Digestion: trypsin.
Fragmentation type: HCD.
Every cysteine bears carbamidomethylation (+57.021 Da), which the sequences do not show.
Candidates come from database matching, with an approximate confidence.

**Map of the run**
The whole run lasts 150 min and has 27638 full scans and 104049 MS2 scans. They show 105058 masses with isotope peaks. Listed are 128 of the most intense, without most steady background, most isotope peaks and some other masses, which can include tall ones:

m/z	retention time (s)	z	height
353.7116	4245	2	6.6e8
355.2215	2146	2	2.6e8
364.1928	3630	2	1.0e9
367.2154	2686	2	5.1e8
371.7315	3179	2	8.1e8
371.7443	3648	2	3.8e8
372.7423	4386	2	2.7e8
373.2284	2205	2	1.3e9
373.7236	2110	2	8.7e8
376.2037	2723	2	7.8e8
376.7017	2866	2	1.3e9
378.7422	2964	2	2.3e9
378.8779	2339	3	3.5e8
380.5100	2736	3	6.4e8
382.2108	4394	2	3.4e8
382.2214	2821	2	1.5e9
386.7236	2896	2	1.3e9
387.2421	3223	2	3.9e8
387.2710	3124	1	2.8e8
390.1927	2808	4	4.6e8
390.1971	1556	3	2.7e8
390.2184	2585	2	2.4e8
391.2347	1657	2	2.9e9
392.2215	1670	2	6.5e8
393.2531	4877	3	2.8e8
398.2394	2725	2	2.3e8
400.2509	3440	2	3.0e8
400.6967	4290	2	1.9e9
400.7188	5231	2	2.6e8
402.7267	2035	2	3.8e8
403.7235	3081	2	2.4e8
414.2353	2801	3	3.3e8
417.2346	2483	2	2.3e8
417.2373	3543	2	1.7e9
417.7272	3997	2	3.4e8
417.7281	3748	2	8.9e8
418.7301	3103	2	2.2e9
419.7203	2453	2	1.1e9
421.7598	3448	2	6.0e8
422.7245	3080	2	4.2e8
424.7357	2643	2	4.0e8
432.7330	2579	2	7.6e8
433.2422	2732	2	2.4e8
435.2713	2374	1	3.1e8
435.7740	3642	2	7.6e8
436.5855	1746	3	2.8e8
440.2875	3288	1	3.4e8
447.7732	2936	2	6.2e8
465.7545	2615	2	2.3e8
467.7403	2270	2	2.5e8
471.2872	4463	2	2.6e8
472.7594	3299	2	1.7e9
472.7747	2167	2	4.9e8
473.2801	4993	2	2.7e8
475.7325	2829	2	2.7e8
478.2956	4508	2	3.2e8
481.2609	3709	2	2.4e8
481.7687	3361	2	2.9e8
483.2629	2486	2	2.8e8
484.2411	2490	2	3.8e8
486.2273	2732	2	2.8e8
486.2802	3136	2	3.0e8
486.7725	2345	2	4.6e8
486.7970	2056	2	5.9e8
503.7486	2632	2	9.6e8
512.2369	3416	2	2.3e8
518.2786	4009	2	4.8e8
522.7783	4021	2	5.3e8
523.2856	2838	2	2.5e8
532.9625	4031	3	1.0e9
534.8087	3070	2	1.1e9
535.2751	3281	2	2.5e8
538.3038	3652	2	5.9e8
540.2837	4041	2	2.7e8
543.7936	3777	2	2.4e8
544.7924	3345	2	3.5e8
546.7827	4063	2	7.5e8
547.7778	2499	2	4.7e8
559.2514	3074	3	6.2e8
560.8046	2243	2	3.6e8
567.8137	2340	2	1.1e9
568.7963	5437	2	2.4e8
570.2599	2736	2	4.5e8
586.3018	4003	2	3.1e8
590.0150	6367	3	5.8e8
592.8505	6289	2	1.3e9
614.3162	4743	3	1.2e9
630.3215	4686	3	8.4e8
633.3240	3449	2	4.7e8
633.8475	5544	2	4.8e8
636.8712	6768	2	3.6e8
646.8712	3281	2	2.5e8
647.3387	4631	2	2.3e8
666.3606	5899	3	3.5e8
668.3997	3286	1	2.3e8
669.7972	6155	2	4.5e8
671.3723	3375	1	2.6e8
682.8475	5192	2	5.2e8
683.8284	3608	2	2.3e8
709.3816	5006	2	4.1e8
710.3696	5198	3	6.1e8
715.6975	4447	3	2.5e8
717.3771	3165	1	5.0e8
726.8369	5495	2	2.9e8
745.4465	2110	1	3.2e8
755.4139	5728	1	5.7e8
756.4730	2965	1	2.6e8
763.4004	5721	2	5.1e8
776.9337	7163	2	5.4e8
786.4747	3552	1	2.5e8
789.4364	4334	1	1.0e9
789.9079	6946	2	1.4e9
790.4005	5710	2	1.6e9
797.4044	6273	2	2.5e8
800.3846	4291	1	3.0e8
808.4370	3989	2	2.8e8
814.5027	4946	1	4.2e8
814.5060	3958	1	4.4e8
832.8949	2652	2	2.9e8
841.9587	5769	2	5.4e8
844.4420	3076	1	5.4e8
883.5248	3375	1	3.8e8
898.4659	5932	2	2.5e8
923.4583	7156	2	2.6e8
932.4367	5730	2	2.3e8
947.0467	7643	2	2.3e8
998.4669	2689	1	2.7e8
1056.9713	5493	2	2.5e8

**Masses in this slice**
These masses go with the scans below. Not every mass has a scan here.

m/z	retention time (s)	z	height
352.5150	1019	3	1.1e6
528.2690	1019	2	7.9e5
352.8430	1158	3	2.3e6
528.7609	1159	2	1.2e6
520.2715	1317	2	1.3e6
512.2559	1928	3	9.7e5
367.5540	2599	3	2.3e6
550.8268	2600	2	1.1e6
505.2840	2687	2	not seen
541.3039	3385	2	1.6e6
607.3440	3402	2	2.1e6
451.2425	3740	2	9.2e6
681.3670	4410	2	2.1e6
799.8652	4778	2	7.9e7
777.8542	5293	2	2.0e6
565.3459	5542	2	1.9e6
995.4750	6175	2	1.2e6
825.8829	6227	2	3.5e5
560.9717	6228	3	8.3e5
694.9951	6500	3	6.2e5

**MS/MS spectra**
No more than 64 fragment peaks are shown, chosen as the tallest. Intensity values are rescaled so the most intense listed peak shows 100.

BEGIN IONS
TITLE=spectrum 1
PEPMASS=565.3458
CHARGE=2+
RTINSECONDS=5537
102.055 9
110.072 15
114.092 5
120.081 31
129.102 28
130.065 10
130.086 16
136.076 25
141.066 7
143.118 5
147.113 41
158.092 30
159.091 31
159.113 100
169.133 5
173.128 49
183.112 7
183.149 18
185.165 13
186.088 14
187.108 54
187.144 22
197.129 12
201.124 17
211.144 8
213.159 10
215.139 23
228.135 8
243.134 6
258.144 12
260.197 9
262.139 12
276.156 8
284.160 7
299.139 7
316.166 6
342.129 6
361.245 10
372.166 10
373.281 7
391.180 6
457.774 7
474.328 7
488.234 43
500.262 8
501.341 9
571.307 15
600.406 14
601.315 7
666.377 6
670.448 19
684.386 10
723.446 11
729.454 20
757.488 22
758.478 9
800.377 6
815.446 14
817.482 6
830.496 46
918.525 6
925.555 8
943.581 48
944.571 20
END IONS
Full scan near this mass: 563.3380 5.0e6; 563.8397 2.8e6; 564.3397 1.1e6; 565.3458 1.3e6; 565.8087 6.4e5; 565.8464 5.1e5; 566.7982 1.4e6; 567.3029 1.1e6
Explained peaks: y1 +K at 147.11 | y2 +I at 260.20 | y3 +L at 373.28 | y4 +Q at 501.34 | y5 +V at 600.41 | y6 +E at 729.45 | y7 +T at 830.50 | y8 +L at 943.58 | b2 +SV at 187.11 | y1-H2O at 129.10 | y1-NH3 at 130.09 | a2 at 159.11 | Imm-E at 102.06
Candidates, best first:
1) SVLTEVQLIK, probability 0.99

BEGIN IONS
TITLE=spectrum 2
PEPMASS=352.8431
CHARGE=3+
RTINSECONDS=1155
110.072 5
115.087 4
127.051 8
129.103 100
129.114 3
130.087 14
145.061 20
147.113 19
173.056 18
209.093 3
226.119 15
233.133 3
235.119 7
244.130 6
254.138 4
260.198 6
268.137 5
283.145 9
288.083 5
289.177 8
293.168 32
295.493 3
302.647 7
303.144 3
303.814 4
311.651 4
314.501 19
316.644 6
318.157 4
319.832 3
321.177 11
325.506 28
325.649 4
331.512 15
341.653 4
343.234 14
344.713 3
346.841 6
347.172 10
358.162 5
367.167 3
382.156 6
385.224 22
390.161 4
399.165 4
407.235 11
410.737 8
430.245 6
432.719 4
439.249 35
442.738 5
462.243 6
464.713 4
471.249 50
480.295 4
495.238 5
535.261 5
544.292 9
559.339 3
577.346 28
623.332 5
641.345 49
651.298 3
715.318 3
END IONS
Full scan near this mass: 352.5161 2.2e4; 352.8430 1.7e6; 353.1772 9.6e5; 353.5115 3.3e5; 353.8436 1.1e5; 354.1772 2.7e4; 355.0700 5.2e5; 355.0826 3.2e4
Explained peaks: y1 +K at 147.11 | y2 +L at 260.20 | y3 +M[+15.9949] at 407.24 | y4 +H at 544.29 | y5 +P at 641.35 | y5(2+) at 321.18 | y6(2+) +K at 385.22 | y7(2+) +D at 442.74 | y7(3+) at 295.49 | y8(2+) +G at 471.25 | y8(3+) at 314.50 | b2 +N[+0.9840]G at 173.06 | b3 +D at 288.08 | b6(2+) +KPH at 325.65 | b7(2+) +M[+15.9949] at 399.17 | y1-H2O at 129.10 | y1-NH3 at 130.09 | y3-CH4SO at 343.23 | y4-CH4SO at 480.30 | y5-CH4SO at 577.35 | y5-CH4SO(2+) at 289.18 | y7-CH4SO(2+) at 410.74 | y8-CH4SO(2+) at 439.25 | y8-H2O(2+) at 462.24 | b6-H2O(2+) at 316.64 | b7-H2O(2+) at 390.16 | a2 at 145.06 | p-CH4SO(3+) at 331.51 | p-H2O(3+) at 346.84 | p-NH3(3+) at 347.17 | internal-PHM[+15.9949] at 382.16 | internal-PHM[+15.9949]L at 495.24 | Imm-H at 110.07
Candidates, best first:
1) N[+0.9840]GDKPHM[+15.9949]LK, probability 0.99

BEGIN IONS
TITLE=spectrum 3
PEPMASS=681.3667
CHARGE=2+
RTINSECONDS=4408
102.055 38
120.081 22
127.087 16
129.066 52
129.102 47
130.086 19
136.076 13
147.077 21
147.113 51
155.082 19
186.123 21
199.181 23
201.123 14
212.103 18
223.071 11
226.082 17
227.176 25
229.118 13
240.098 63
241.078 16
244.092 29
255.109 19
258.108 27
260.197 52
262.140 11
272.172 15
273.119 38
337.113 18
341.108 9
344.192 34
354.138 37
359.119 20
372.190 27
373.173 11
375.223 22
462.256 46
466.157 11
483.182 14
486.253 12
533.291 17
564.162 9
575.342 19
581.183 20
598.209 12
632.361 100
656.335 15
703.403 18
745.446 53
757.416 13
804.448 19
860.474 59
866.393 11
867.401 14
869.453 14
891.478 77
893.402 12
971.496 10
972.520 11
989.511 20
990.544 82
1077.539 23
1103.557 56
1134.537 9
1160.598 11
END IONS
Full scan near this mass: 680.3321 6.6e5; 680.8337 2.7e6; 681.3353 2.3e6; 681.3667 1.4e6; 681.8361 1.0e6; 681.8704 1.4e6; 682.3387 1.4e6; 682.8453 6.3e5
Explained peaks: y1 +K at 147.11 | y2 +D at 262.14 | y3 +I at 375.22 | y5 +GT at 533.29 | y7 +GL at 703.40 | y8 +T at 804.45 | y9 +S at 891.48 | y10 +V at 990.54 | b3 +GTN at 273.12 | b4 +V at 372.19 | y1-H2O at 129.10 | y1-NH3 at 130.09 | b3-H2O at 255.11 | a4 at 344.19
Candidates, best first:
1) GTNVVSTGLGTIDK, probability 0.99

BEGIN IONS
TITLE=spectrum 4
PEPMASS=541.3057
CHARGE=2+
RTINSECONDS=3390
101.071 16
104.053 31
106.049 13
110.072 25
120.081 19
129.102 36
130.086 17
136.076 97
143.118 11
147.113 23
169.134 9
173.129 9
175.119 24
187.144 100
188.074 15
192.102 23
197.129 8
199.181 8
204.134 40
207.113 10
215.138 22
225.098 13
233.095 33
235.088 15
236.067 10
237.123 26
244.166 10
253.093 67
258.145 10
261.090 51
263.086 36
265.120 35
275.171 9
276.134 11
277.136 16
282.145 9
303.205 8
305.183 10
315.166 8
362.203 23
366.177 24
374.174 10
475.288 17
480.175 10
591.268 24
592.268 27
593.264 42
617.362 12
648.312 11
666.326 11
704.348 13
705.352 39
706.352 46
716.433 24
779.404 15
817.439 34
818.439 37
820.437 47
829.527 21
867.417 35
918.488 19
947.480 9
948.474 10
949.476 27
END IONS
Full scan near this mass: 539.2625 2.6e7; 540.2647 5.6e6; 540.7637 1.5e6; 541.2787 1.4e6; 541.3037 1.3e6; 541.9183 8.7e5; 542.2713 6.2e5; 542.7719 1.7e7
Explained peaks: y1 +K at 147.11 | y2 +G at 204.13 | y3 +V at 303.21 | y6 +SNL at 617.36 | y7 +V at 716.43 | y8 +L at 829.53 | b2 +DH at 253.09 | b3 +L at 366.18 | b6 +VSN at 666.33 | b7 +L at 779.40 | y1-H2O at 129.10 | y1-NH3 at 130.09 | b6-H2O at 648.31 | a2 at 225.10 | internal-SNL at 315.17 | Imm-H at 110.07
Candidates, best first:
1) DHLVSNLVGK, probability 0.99

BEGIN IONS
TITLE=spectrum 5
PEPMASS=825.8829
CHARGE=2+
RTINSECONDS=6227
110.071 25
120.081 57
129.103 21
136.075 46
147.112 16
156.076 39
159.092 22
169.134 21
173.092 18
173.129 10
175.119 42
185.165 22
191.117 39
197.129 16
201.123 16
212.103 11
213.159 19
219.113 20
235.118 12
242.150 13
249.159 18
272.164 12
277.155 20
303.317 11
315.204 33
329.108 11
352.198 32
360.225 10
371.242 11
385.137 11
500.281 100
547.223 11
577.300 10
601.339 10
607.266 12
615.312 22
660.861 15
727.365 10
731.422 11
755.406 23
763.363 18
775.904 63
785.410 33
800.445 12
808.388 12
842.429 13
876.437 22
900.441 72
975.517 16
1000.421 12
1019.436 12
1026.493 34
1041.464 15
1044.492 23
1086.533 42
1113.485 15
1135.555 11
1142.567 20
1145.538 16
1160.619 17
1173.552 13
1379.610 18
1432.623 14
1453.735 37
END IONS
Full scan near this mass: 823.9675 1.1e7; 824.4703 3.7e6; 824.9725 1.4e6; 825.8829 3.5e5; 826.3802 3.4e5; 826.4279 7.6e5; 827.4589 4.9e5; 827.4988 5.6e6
Explained peaks: y1 +K at 147.11 | y3 +PA at 315.20 | y5 +FD at 577.30 | y7 +AD at 763.36 | y8 +L at 876.44 | y9 +V at 975.52 | y10 +C at 1135.56 | y12 +DE at 1379.61 | b2 +AT at 173.09 | b3 +V at 272.16 | y1-H2O at 129.10 | y2-NH3 at 201.12 | Imm-F at 120.08
Candidates, best first:
1) ATVDECVLADFDPAK, probability 0.99

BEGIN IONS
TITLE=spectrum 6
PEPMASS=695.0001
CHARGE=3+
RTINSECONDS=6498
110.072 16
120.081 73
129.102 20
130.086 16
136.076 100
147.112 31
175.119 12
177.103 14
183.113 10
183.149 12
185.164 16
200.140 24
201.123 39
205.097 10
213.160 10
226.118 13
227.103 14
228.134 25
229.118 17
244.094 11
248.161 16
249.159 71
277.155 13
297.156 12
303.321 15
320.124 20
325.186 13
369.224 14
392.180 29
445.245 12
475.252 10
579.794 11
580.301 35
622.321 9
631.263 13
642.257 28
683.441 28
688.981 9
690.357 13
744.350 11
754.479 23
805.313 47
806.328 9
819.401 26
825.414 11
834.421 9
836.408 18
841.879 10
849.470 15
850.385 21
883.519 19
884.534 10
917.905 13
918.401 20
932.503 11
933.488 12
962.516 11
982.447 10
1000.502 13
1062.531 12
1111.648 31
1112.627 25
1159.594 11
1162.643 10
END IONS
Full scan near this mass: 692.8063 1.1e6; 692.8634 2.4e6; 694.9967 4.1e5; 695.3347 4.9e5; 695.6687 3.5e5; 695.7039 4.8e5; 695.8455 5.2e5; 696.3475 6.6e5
Explained peaks: y1 +K at 147.11 | y5 at 642.26 | y6 +Y at 805.31 | y7 +I at 918.40 | b4 at 445.25 | y1-H2O at 129.10 | y1-NH3 at 130.09 | b11-H2O at 1000.50 | a2 at 183.15 | Imm-F at 120.08 | Imm-Y at 136.08
Candidates, best first:
1) LPYAIAGSGSTFIYGYCDK, probability 0.90

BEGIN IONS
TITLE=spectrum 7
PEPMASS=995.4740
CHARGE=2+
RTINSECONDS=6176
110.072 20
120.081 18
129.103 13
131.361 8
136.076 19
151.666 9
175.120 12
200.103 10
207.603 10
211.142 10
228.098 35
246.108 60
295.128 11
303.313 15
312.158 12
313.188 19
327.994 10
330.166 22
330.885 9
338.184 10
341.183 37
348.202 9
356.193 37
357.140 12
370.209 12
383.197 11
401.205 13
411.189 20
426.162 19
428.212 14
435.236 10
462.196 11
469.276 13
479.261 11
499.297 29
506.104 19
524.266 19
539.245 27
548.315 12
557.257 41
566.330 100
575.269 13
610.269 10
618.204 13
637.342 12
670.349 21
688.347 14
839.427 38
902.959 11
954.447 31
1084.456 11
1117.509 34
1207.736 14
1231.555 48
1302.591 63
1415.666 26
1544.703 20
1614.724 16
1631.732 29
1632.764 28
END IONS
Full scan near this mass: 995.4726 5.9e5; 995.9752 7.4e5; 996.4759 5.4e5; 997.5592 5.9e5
Explained peaks: y3 +HSL at 356.19 | y4 +L at 469.28 | y5 +P at 566.33 | y8 +SGE at 839.43 | y9 +D at 954.45 | y10 +Y at 1117.51 | y11 +N at 1231.56 | y12 +A at 1302.59 | y13 +L at 1415.67 | y14 +E at 1544.70 | y15 +S at 1631.73 | b3 +SGT at 246.11 | b6 +ISE at 575.27 | b7 +L at 688.35 | y3-H2O at 338.18 | y5-H2O at 548.32 | y15-NH3 at 1614.72 | b3-H2O at 228.10 | b4-H2O at 341.18 | b5-H2O at 428.21 | b6-H2O at 557.26 | b7-H2O at 670.35 | internal-PL at 211.14 | internal-ISE at 330.17 | internal-PLH at 348.20 | internal-SELA at 401.21 | internal-PLHS at 435.24 | Imm-H at 110.07 | Imm-Y at 136.08
Candidates, best first:
1) SGTISELANYDSGEPLHSL, probability 0.99

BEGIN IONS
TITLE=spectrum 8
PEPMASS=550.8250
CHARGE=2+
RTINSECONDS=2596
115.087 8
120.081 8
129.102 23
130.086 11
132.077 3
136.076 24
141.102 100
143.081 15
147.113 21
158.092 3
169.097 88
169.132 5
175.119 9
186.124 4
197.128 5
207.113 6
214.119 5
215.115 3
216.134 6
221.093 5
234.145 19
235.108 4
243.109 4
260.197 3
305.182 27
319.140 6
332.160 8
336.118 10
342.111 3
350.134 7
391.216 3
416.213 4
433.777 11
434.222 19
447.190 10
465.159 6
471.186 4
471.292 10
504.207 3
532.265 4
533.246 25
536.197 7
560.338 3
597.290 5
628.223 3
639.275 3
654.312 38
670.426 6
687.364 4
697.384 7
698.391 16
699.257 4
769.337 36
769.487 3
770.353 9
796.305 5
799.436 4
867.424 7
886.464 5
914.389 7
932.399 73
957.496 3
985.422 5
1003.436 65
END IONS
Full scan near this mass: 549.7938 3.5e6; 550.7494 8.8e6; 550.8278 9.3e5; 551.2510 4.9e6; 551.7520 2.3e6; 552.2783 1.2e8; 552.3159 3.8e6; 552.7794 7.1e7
Explained peaks: y1 +K at 147.11 | y6 at 670.43 | y7 +V at 769.49 | y8(2+) +P at 433.78 | b2 +FS at 235.11 | b3 +P at 332.16 | y1-H2O at 129.10 | y1-NH3 at 130.09 | a2 at 207.11 | Imm-F at 120.08
Candidates, best first:
1) FSPVINKPAK, probability 0.90

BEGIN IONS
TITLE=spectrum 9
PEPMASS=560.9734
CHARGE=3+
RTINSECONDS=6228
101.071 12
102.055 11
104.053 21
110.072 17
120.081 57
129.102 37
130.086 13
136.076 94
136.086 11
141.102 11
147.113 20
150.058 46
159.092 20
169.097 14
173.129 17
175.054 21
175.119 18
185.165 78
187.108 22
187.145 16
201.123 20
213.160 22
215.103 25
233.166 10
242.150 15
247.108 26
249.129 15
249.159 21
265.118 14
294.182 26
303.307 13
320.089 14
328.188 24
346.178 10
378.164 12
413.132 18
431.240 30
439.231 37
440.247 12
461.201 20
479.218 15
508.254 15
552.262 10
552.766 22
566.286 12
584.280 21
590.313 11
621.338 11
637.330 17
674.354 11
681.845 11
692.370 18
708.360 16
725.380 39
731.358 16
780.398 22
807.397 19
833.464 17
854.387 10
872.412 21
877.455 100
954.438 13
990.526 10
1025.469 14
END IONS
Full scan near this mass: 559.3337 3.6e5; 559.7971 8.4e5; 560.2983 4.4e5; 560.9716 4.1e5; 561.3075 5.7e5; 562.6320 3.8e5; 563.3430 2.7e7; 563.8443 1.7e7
Explained peaks: y1 +K at 147.11 | y2 +F at 294.18 | y3 +H at 431.24 | y6 +SYV at 780.40 | y7 +P at 877.46 | y7(2+) at 439.23 | y8 +L at 990.53 | b2 +LV at 213.16 | b3 +D at 328.19 | b5 +VY at 590.31 | y1-H2O at 129.10 | y1-NH3 at 130.09 | a2 at 185.17 | internal-DVY at 378.16 | internal-PSYVH at 584.28 | Imm-H at 110.07 | Imm-F at 120.08 | Imm-Y at 136.08
Candidates, best first:
1) LVDVYTLPSYVHFK, probability 0.99

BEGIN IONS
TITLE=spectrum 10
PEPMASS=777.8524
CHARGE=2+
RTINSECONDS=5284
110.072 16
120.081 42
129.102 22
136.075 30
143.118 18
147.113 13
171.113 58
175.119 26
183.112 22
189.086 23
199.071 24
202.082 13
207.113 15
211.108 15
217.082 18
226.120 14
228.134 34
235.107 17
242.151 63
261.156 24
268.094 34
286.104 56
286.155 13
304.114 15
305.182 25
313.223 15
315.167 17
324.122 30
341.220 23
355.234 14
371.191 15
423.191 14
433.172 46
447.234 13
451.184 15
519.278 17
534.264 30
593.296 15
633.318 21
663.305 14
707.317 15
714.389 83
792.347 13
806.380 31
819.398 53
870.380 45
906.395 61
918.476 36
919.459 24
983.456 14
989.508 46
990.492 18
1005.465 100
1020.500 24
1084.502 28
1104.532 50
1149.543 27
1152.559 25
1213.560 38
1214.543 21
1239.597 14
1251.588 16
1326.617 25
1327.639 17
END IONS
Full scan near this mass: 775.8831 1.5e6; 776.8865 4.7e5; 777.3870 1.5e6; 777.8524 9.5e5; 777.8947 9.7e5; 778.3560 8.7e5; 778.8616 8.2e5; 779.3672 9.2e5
Explained peaks: y1 +K at 147.11 | y2 +N at 261.16 | y3 +W at 447.23 | y4 +S at 534.26 | y5 +E at 663.31 | y6 +E at 792.35 | y7 +N at 906.40 | y8 +V at 1005.47 | y9 +V at 1104.53 | y10 +F at 1251.59 | b2 +DT at 217.08 | b3 +S at 304.11 | b4 +F at 451.18 | y1-H2O at 129.10 | b2-H2O at 199.07 | b3-H2O at 286.10 | b4-H2O at 433.17 | a2 at 189.09 | Imm-F at 120.08
Candidates, best first:
1) DTSFVVNEESWNK, probability 0.90

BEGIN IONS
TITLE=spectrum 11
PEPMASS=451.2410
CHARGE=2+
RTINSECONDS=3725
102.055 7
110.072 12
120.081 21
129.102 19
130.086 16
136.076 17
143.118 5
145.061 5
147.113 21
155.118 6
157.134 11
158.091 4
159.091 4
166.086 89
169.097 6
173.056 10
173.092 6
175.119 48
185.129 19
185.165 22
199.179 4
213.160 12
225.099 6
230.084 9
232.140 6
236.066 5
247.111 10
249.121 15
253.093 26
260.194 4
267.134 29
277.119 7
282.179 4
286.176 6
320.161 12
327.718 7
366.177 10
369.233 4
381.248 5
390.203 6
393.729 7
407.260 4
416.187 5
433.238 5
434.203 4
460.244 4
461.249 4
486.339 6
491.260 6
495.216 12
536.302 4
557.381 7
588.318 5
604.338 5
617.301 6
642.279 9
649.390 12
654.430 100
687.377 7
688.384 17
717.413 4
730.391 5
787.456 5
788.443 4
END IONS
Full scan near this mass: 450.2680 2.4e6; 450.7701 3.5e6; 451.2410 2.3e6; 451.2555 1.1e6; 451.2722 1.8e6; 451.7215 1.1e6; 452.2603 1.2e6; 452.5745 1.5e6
Explained peaks: y1 +K at 147.11 | y2 +L at 260.19 | y3 +F at 407.26 | y4 +E at 536.30 | y5 +L at 649.39 | y6(2+) +H at 393.73 | b2 +DH at 253.09 | b3 +L at 366.18 | b4 +E at 495.22 | b5 +F at 642.28 | y1-H2O at 129.10 | y1-NH3 at 130.09 | a2 at 225.10 | internal-LEF at 390.20 | Imm-E at 102.06 | Imm-H at 110.07 | Imm-F at 120.08
Candidates, best first:
1) DHLEFLK, probability 0.99

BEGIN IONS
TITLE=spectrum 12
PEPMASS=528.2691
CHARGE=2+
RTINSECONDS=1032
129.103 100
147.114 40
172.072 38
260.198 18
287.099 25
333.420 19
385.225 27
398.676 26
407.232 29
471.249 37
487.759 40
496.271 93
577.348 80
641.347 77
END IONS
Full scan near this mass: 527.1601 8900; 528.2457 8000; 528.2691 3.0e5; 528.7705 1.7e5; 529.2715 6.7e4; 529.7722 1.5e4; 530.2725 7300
Compared with scan 2, this peptide measures about 0.98 Da lighter. Shared peaks include scan 2's y1, y2, y3, y5, y6(2+) and y8(2+). Moved by the same mass, divided by the ion's charge: scan 2's b2 to 172.07, b3 to 287.10, b7(2+) to 398.68.
Explained peaks: y1 +K at 147.11 | y2 +L at 260.20 | y3 +M[+15.9949] at 407.23 | y5 +PH at 641.35 | y6(2+) +K at 385.23 | y8(2+) +GD at 471.25 | b2 +NG at 172.07 | b3 +D at 287.10 | b7(2+) at 398.68 | y1-H2O at 129.10 | y5-CH4SO at 577.35 | p-CH4SO(2+) at 496.27
Candidates, best first:
1) NGDKPHM[+15.9949]LK, probability 0.99

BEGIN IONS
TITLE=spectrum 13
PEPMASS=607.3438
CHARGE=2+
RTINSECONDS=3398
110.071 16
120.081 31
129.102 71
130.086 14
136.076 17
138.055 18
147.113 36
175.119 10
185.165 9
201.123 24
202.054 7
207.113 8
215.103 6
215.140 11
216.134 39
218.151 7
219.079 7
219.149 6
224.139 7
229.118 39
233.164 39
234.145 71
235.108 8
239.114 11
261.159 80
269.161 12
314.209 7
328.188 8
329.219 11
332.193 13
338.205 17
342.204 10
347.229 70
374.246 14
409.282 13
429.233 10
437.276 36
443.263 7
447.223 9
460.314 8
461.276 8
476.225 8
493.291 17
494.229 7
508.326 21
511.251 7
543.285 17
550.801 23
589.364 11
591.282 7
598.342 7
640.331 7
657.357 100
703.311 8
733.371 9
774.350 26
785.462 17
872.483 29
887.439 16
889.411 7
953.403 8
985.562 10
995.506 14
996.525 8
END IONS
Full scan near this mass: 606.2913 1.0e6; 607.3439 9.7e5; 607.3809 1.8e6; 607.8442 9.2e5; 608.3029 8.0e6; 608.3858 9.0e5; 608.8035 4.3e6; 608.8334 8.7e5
Explained peaks: y1 +K at 147.11 | y2 +A at 218.15 | y3 +N at 332.19 | y4 +D at 447.22 | y6 +PI at 657.36 | y7 +K at 785.46 | y8 +S at 872.48 | y9 +L at 985.56 | y9(2+) at 493.29 | y10(2+) +D at 550.80 | b2 +ID at 229.12 | b3 +L at 342.20 | b4 +S at 429.23 | b9 at 996.53 | y1-H2O at 129.10 | y1-NH3 at 130.09 | y5-NH3 at 543.29 | y6-NH3 at 640.33 | a2 at 201.12 | a3 at 314.21 | p-H2O(2+) at 598.34 | internal-LSK at 329.22 | internal-PIDNA at 511.25
Candidates, best first:
1) IDLSKPIDNAK, probability 0.99

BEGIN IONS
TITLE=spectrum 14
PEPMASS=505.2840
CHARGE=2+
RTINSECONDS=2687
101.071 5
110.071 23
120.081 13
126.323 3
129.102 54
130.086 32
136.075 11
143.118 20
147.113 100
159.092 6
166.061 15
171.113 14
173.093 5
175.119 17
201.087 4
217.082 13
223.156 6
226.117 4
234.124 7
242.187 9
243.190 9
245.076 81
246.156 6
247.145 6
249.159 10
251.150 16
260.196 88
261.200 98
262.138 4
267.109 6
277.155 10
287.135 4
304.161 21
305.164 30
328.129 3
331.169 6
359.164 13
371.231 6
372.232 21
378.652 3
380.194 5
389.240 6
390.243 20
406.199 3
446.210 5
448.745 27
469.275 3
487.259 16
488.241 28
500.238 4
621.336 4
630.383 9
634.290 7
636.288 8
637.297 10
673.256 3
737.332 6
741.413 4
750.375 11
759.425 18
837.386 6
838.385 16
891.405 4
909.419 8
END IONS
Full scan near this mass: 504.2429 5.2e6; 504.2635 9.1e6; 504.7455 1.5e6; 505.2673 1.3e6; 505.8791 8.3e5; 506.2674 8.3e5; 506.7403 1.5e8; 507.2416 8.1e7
Explained peaks: y1 +K at 147.11 | y2 +I at 260.20 | y3 +E at 389.24 | y6 +GLA at 630.38 | y7 +E at 759.43 | y8(2+) +H at 448.75 | b2 +IH at 251.15 | b3 +E at 380.19 | b6 +GLA at 621.34 | b7 +E at 750.38 | y1-H2O at 129.10 | y1-NH3 at 130.09 | y2-H2O at 242.19 | y3-H2O at 371.23 | y7-H2O at 741.41 | a2 at 223.16 | Imm-H at 110.07
Candidates, best first:
1) IHEGLAEIK, probability 0.90

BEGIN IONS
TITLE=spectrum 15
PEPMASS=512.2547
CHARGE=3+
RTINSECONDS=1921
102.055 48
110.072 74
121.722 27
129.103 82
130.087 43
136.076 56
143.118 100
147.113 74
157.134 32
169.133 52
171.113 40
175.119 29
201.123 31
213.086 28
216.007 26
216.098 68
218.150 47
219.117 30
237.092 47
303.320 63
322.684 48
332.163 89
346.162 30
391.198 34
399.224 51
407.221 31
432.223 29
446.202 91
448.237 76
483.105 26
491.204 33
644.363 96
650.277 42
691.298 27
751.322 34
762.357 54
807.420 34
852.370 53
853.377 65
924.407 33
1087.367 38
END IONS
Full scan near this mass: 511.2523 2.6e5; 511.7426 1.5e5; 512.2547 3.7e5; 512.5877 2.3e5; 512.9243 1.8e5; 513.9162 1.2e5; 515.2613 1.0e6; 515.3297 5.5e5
Explained peaks: y1 +K at 147.11 | y2 +A at 218.15 | y4 +TE at 448.24 | y6 +PV at 644.36 | y6(2+) at 322.68 | b4 at 491.20 | b6(2+) +TV at 346.16 | b7 +A at 762.36 | b8(2+) +E at 446.20 | y1-H2O at 129.10 | y1-NH3 at 130.09 | y2-NH3 at 201.12 | Imm-E at 102.06 | Imm-H at 110.07
Candidates, best first:
1) DTHHTVAEPVTEAK, probability 0.99

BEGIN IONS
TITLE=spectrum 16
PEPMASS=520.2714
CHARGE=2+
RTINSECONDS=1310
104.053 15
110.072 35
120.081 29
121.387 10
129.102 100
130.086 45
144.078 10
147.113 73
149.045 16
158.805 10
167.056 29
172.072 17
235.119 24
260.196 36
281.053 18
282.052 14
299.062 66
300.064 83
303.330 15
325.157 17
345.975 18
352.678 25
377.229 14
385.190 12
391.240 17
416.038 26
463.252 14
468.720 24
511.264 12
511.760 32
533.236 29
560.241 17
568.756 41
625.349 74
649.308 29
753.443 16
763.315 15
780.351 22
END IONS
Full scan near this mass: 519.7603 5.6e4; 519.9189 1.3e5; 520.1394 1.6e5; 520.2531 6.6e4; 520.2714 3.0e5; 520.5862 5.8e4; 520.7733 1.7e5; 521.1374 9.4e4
Relative to scan 12, this peptide measures about 16.00 Da lighter. The peaks in common include scan 12's b2, y1 and y2. Shifted by that mass, divided by the ion's charge: that scan's y3 to 391.24, y5 to 625.35, y6(2+) to 377.23, y8(2+) to 463.25.
Explained peaks: y1 +K at 147.11 | y2 +L at 260.20 | y3 +M at 391.24 | y5 +PH at 625.35 | y6 +K at 753.44 | y6(2+) at 377.23 | y8(2+) +GD at 463.25 | b2 +NG at 172.07 | b6 at 649.31 | b6(2+) at 325.16 | b7 +M at 780.35 | y1-H2O at 129.10 | y1-NH3 at 130.09 | b7-NH3 at 763.32 | a2 at 144.08 | p-H2O(2+) at 511.26 | p-NH3(2+) at 511.76 | internal-PH at 235.12 | Imm-M at 104.05 | Imm-H at 110.07
Candidates, best first:
1) NGDKPHMLK, probability 0.99

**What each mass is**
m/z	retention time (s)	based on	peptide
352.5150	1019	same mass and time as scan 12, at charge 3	NGDKPHM[+15.9949]LK
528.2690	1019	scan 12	NGDKPHM[+15.9949]LK
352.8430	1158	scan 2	N[+0.9840]GDKPHM[+15.9949]LK
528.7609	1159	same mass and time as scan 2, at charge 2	N[+0.9840]GDKPHM[+15.9949]LK
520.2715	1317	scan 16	NGDKPHMLK
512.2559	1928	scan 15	DTHHTVAEPVTEAK
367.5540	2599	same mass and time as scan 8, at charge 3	FSPVINKPAK
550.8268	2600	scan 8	FSPVINKPAK
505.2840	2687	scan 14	IHEGLAEIK
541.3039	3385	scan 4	DHLVSNLVGK
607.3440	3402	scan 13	IDLSKPIDNAK
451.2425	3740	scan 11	DHLEFLK
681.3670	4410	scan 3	GTNVVSTGLGTIDK
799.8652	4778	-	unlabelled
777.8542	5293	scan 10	DTSFVVNEESWNK
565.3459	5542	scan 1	SVLTEVQLIK
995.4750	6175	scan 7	SGTISELANYDSGEPLHSL
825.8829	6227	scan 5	ATVDECVLADFDPAK
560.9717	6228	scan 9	LVDVYTLPSYVHFK
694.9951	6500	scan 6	LPYAIAGSGSTFIYGYCDK